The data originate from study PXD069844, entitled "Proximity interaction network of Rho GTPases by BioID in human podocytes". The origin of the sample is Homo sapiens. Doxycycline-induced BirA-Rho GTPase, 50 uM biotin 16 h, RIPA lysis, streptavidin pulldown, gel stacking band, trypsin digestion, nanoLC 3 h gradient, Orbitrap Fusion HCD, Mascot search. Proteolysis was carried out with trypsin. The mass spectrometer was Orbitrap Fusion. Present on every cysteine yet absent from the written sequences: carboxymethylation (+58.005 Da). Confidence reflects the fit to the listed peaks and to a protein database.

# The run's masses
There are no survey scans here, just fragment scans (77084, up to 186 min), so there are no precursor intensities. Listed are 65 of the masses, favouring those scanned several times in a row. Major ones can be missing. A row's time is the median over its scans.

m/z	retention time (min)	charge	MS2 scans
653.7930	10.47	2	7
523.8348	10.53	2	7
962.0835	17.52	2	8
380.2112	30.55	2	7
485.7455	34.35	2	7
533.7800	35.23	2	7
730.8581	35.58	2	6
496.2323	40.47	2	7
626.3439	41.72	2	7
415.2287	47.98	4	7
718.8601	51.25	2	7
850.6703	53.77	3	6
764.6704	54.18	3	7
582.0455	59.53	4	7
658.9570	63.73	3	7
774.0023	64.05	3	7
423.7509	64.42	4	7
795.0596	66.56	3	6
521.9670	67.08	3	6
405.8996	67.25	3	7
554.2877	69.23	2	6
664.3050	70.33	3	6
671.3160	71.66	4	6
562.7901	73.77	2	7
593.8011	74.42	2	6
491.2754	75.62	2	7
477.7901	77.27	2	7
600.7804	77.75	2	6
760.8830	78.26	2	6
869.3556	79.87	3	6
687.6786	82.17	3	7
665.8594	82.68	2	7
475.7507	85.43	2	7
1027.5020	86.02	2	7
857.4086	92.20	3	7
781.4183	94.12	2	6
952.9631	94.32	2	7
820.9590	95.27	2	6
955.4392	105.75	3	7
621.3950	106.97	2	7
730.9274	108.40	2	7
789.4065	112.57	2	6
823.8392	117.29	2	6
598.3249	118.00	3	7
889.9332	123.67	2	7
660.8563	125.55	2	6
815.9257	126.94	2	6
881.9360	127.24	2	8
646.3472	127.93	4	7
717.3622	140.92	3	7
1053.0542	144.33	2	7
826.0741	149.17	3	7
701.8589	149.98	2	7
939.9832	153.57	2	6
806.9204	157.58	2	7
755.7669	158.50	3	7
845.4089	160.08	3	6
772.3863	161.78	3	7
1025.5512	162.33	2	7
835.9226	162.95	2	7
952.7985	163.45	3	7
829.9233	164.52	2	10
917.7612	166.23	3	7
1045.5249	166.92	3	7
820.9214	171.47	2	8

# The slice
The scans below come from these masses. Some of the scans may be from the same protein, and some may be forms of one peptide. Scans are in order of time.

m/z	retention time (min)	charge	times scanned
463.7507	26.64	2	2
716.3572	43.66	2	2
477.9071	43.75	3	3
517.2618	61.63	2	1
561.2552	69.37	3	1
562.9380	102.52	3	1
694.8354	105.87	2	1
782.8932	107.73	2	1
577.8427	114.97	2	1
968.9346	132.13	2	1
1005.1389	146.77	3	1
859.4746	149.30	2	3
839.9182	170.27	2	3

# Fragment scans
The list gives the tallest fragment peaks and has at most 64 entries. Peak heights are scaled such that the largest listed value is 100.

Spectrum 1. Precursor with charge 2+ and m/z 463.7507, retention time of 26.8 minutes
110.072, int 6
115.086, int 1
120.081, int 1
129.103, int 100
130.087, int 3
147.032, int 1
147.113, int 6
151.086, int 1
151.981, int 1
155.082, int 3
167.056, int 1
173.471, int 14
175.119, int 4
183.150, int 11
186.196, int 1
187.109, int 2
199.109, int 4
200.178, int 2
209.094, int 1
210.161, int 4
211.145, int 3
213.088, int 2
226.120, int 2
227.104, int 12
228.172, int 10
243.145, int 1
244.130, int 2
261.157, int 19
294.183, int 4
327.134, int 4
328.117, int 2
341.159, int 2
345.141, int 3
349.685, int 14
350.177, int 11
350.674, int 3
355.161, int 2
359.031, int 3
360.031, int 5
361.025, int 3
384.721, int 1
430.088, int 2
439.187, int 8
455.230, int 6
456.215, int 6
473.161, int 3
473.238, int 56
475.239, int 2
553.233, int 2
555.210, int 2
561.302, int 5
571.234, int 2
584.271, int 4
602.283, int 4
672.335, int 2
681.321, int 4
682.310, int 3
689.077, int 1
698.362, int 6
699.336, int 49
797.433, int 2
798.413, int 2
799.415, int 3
Peptide candidates:
1) KVPEPDNK, probability 0.99
Source protein: DNA topoisomerase 1 (TOP1, P11387)
Assignments: 147.113 [y1]; 261.157 [y2]; 473.238 [y4]; 602.283 [y5]; 699.336 [y6]; 350.177 [y6++]; 798.413 [y7]; 228.172 [b2]; 129.103 [y1-H2O]; 130.087 [y1-NH3]; 243.145 [y2-H2O]; 244.130 [y2-NH3]; 455.230 [y4-H2O]; 456.215 [y4-NH3]; 584.271 [y5-H2O]; 681.321 [y6-H2O]; 682.310 [y6-NH3]; 210.161 [b2-H2O]; 211.145 [b2-NH3]; 200.178 [a2]; 199.109 [internal PE-CO]; 209.094 [internal PE-H2O]; 213.088 [internal PD]; 227.104 [internal PE]; 327.134 [internal PDN]; 439.187 [internal PEPD]

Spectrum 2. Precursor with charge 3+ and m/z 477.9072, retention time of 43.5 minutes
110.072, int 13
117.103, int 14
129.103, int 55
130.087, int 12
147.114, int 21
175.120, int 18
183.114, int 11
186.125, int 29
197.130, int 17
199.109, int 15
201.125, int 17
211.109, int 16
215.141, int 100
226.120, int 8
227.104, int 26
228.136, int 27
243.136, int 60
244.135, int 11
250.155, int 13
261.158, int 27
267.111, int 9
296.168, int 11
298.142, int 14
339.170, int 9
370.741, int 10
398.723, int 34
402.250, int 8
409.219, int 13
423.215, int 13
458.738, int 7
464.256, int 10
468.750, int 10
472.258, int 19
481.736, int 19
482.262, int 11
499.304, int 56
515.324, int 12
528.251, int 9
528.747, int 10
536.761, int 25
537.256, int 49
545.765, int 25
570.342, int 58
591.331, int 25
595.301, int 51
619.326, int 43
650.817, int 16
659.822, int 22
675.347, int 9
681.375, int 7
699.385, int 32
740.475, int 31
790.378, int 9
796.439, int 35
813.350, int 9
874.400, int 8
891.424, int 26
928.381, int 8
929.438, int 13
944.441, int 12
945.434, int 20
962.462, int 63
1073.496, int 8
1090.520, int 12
Peptide candidates:
1) LEVQATDREENK, probability 0.99
Source protein: DNA topoisomerase 1 (TOP1, P11387)
Assignments: 147.114 [y1]; 261.158 [y2]; 675.347 [y5]; 790.378 [y6]; 891.424 [y7]; 962.462 [y8]; 481.736 [y8++]; 1090.520 [y9]; 545.765 [y9++]; 595.301 [y10++]; 659.822 [y11++]; 243.136 [b2]; 129.103 [y1-H2O]; 130.087 [y1-NH3]; 244.135 [y2-NH3]; 874.400 [y7-NH3]; 945.434 [y8-NH3]; 1073.496 [y9-NH3]; 536.761 [y9-H2O++]; 537.256 [y9-NH3++]; 650.817 [y11-H2O++]; 215.141 [a2]; 228.136 [internal VQ]
Likely co-fragmented peptide: ELKEHPEAPVQR (3+), giving 175.120 [y1]; 402.250 [y3]; 499.304 [y4]; 570.342 [y5]; 699.385 [y6]; 796.439 [y7]

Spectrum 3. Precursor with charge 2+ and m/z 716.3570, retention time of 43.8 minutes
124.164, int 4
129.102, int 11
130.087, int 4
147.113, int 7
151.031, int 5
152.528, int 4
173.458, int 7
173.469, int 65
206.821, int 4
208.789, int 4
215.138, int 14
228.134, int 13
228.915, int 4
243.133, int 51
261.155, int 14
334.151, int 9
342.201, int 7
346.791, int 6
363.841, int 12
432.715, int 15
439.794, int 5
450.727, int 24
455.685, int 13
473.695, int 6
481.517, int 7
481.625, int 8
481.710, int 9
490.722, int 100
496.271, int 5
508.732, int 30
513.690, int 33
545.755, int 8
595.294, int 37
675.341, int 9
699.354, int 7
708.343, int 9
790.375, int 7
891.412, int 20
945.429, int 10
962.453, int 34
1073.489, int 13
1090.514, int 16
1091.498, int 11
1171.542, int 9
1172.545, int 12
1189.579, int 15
The same neutral mass as scan 2, at another charge and at about the same time. The peaks in common include scan 2's y2, y5, y6, y7, y8, y9, y9++ and y10++.
Peptide candidates:
1) LEVQATDREENK, probability 0.99
Source protein: DNA topoisomerase 1 (TOP1, P11387)
Assignments: 147.113 [y1]; 261.155 [y2]; 675.341 [y5]; 790.375 [y6]; 891.412 [y7]; 962.453 [y8]; 1090.514 [y9]; 545.755 [y9++]; 1189.579 [y10]; 595.294 [y10++]; 243.133 [b2]; 342.201 [b3]; 1171.542 [b10]; 129.102 [y1-H2O]; 130.087 [y1-NH3]; 945.429 [y8-NH3]; 1073.489 [y9-NH3]; 1172.545 [y10-NH3]; 215.138 [a2]

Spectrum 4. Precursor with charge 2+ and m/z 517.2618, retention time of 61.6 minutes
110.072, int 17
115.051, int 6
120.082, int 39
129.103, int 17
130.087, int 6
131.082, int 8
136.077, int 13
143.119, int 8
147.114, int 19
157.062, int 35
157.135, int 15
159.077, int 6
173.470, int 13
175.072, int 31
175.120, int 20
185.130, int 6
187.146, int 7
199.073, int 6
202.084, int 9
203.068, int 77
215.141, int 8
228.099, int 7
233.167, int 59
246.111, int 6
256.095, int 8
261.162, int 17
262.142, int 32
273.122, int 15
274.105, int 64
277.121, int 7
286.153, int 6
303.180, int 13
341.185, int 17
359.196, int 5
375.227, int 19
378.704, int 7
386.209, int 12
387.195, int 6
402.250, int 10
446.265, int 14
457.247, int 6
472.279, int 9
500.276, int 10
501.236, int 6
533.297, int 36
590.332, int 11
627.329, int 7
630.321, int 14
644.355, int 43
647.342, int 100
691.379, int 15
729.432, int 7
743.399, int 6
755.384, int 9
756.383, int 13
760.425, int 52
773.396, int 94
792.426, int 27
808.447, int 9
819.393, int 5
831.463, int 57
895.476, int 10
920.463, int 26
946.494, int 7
Peptide candidates:
1) SDALNSAIDK, probability 0.99
Source protein: Catenin alpha-1 (CTNNA1, P35221)
Assignments: 147.114 [y1]; 262.142 [y2]; 375.227 [y3]; 446.265 [y4]; 533.297 [y5]; 647.342 [y6]; 760.425 [y7]; 831.463 [y8]; 946.494 [y9]; 203.068 [b2]; 274.105 [b3]; 387.195 [b4]; 501.236 [b5]; 129.103 [y1-H2O]; 130.087 [y1-NH3]; 630.321 [y6-NH3]; 743.399 [y7-NH3]; 256.095 [b3-H2O]; 175.072 [a2]; 246.111 [a3]; 359.196 [a4]; 131.082 [internal SA-CO]; 157.135 [internal AL-CO]; 159.077 [internal SA]; 185.130 [internal AL]; 202.084 [internal NS]; 273.122 [internal NSA]; 386.209 [internal ALNS]

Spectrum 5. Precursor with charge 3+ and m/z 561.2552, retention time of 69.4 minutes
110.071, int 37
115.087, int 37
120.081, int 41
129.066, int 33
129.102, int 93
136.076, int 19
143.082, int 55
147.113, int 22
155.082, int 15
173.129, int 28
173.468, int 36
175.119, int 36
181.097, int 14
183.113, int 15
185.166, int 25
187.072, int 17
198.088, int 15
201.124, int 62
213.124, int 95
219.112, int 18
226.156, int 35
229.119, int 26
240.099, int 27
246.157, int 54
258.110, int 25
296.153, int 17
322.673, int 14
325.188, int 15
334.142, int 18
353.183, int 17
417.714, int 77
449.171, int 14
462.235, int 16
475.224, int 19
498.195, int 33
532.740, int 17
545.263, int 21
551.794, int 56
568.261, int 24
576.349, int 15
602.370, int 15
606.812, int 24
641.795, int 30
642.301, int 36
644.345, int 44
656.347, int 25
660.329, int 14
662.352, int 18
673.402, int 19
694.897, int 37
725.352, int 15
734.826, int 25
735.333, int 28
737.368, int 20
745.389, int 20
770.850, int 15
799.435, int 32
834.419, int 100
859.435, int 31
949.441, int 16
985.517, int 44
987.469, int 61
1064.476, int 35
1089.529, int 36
Peptide candidates:
1) AAAGEFADDPCSSVKR, probability 0.99
Source protein: Catenin alpha-1 (CTNNA1, P35221)
Assignments: 175.119 [y1]; 576.349 [y5]; 737.368 [y6]; 834.419 [y7]; 417.714 [y7++]; 949.441 [y8]; 475.224 [y8++]; 1064.476 [y9]; 532.740 [y9++]; 568.261 [y10++]; 641.795 [y11++]; 734.826 [y13++]; 143.082 [b2]; 115.087 [a2]; 240.099 [internal AGE-H2O]; 258.110 [internal AGE]; 334.142 [internal GEF]; 449.171 [internal FADD]; 120.081 [F immonium]; 642.301 [y11++ M+1]; 735.333 [y13++ M+1]

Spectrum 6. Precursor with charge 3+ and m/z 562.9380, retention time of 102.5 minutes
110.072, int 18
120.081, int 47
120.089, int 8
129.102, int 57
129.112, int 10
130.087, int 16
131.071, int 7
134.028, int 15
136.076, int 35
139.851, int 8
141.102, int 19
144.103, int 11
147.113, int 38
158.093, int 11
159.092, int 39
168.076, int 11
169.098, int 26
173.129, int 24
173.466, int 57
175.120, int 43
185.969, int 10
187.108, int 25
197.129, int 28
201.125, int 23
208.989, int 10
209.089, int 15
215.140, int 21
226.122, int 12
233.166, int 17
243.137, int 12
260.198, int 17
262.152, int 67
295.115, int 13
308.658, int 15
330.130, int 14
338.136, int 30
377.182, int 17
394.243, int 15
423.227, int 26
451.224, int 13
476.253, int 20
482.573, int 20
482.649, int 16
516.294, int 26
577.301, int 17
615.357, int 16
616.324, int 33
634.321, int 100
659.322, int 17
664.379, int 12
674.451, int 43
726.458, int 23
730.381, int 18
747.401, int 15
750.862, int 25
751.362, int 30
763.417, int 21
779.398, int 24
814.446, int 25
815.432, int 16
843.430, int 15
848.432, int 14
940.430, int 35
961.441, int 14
Peptide candidates:
1) APPPSLTDCIGTVDSR, probability 0.99
Source protein: Charged multivesicular body protein 5 (CHMP5, Q9NZZ3)
Assignments: 175.120 [y1]; 262.152 [y2]; 377.182 [y3]; 476.253 [y4]; 577.301 [y5]; 634.321 [y6]; 747.401 [y7]; 169.098 [b2]; 664.379 [b7]; 779.398 [b8]; 940.430 [b9]; 158.093 [y1-NH3]; 308.658 [y6-H2O++]; 730.381 [y7-NH3]; 750.862 [y14-H2O++]; 751.362 [y14-NH3++]; 141.102 [a2]

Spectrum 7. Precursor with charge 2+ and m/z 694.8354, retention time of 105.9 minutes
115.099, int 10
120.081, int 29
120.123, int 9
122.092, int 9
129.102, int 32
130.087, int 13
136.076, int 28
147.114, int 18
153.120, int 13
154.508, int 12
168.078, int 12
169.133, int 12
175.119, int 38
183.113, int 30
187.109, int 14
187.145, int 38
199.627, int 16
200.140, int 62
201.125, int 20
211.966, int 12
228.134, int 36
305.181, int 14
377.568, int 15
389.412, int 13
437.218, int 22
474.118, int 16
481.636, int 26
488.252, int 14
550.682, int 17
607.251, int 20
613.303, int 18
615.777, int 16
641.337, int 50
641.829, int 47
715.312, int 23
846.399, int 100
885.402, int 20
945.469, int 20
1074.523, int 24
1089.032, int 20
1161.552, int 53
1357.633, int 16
Peptide candidates:
1) NLSEVPQCVWR, probability 0.99
Source protein: Leucine-rich repeat-containing protein 40 (LRRC40, Q9H9A6)
Assignments: 175.119 [y1]; 846.399 [y6]; 945.469 [y7]; 1074.523 [y8]; 1161.552 [y9]; 228.134 [b2]; 200.140 [a2]

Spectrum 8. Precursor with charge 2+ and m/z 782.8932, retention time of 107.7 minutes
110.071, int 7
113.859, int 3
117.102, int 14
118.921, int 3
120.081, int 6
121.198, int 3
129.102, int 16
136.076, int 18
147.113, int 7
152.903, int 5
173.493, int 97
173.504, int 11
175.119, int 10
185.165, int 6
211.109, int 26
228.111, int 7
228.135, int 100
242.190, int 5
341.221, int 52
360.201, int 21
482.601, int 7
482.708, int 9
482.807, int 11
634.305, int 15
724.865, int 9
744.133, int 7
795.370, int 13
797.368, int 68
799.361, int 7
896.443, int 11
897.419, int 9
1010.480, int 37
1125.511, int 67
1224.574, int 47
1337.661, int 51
Peptide candidates:
1) VQLVDNVYCIGQR, probability 0.99
Source protein: Cytoplasmic protein NCK2 (NCK2, O43639)
Assignments: 175.119 [y1]; 360.201 [y3]; 634.305 [y5]; 797.368 [y6]; 896.443 [y7]; 1010.480 [y8]; 1125.511 [y9]; 1224.574 [y10]; 1337.661 [y11]; 228.135 [b2]; 341.221 [b3]; 211.109 [b2-NH3]; 136.076 [Y immonium]

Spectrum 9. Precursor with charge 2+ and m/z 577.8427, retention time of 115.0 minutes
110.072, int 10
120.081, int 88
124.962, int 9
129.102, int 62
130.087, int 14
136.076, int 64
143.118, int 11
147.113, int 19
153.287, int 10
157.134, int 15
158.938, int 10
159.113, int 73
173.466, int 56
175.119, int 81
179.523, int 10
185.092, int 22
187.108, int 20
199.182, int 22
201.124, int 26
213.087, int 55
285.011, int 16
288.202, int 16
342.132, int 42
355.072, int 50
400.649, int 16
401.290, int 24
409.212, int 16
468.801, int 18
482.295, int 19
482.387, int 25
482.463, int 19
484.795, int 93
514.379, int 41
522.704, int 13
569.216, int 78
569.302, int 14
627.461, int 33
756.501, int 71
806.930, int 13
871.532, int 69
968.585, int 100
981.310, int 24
Peptide candidates:
1) SVPDEIILLR, probability 0.99
Source protein: Leucine-rich repeat-containing protein 40 (LRRC40, Q9H9A6)
Assignments: 175.119 [y1]; 288.202 [y2]; 401.290 [y3]; 514.379 [y4]; 627.461 [y5]; 756.501 [y6]; 871.532 [y7]; 968.585 [y8]; 484.795 [y8++]; 187.108 [b2]; 159.113 [a2]; 185.092 [internal PD-CO]; 213.087 [internal PD]; 342.132 [internal PDE]

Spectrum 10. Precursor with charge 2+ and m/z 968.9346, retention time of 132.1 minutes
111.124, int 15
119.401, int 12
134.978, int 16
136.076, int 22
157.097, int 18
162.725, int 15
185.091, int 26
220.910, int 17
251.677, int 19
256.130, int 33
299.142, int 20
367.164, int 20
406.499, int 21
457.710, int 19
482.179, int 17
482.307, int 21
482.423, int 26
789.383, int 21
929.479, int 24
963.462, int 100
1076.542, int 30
Peptide candidates:
1) SPAESCDLLGDIQTCIR, probability 0.90
Source protein: Myb-binding protein 1A (MYBBP1A, Q9BQG0)
Assignments: 963.462 [y8]; 1076.542 [y9]; 185.091 [b2]; 256.130 [b3]; 367.164 [b4-H2O]; 157.097 [a2]

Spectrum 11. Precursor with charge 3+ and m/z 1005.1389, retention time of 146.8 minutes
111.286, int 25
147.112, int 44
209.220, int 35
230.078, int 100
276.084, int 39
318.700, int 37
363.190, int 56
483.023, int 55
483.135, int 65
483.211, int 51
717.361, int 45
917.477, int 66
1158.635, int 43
Peptide candidates:
1) DNLAQQSFNMEQANYTIQSLK[Biotin]DTK, probability 0.40
Source protein: Charged multivesicular body protein 5 (CHMP5, Q9NZZ3), if the peptide is right
Assignments: 147.112 [y1]; 363.190 [y3]; 717.361 [y4]; 917.477 [y6]; 1158.635 [y8]; 230.078 [b2]

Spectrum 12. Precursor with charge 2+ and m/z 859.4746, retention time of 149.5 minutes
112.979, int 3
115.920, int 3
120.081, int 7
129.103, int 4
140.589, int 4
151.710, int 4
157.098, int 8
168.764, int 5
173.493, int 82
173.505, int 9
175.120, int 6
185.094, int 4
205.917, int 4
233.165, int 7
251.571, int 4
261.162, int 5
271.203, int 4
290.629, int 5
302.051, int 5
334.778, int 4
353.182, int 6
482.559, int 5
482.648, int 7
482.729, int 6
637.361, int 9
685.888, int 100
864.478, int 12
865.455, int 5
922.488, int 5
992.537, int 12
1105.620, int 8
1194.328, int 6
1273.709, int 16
Peptide candidates:
1) FLSPPALQGYVAWLR, probability 0.99
Source protein: Myb-binding protein 1A (MYBBP1A, Q9BQG0)
Assignments: 175.120 [y1]; 864.478 [y7]; 992.537 [y8]; 1105.620 [y9]; 1273.709 [y11]; 637.361 [y11++]; 685.888 [y12++]; 261.162 [b2]; 233.165 [a2]; 157.098 [internal SP-CO]; 185.094 [internal SP]; 353.182 [internal SPPA]; 120.081 [F immonium]

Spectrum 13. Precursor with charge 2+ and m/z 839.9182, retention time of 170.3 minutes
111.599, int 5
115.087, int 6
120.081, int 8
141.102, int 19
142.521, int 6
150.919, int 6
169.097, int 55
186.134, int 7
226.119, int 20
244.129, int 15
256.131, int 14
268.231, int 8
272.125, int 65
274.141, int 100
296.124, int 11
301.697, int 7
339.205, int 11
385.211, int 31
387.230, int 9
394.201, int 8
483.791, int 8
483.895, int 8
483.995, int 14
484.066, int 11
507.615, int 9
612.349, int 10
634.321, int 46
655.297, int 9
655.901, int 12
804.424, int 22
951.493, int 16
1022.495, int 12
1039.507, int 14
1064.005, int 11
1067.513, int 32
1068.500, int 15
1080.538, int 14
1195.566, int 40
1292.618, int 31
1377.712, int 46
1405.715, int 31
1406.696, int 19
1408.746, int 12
Peptide candidates: no peptide assigned

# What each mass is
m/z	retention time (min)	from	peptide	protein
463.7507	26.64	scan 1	KVPEPDNK	TOP1
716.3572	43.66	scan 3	LEVQATDREENK	TOP1
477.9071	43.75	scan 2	LEVQATDREENK	TOP1
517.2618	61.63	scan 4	SDALNSAIDK	CTNNA1
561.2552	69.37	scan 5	AAAGEFADDPCSSVKR	CTNNA1
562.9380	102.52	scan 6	APPPSLTDCIGTVDSR	CHMP5
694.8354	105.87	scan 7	NLSEVPQCVWR	LRRC40
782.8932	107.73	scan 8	VQLVDNVYCIGQR	NCK2
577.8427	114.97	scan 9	SVPDEIILLR	LRRC40
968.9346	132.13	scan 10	SPAESCDLLGDIQTCIR	MYBBP1A
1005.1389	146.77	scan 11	DNLAQQSFNMEQANYTIQSLK[Biotin]DTK (only a guess)	CHMP5, if the peptide is right
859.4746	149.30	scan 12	FLSPPALQGYVAWLR	MYBBP1A
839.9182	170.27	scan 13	unknown	-

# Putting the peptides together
- Scans 1, 2 and 3: 2 peptides of DNA topoisomerase 1 (TOP1, P11387). These scans cover residues 184-191 and 701-712 of its 765 residues.
- Scans 4 and 5: 2 peptides of Catenin alpha-1 (CTNNA1, P35221). These scans cover residues 106-121 and 361-370 of its 906 residues.
- Scans 7 and 9: 2 peptides of Leucine-rich repeat-containing protein 40 (LRRC40, Q9H9A6). These scans cover residues 47-57 and 303-312 of its 602 residues.
- Scans 10 and 12: 2 peptides of Myb-binding protein 1A (MYBBP1A, Q9BQG0). These scans cover residues 397-411 and 609-625 of its 1328 residues.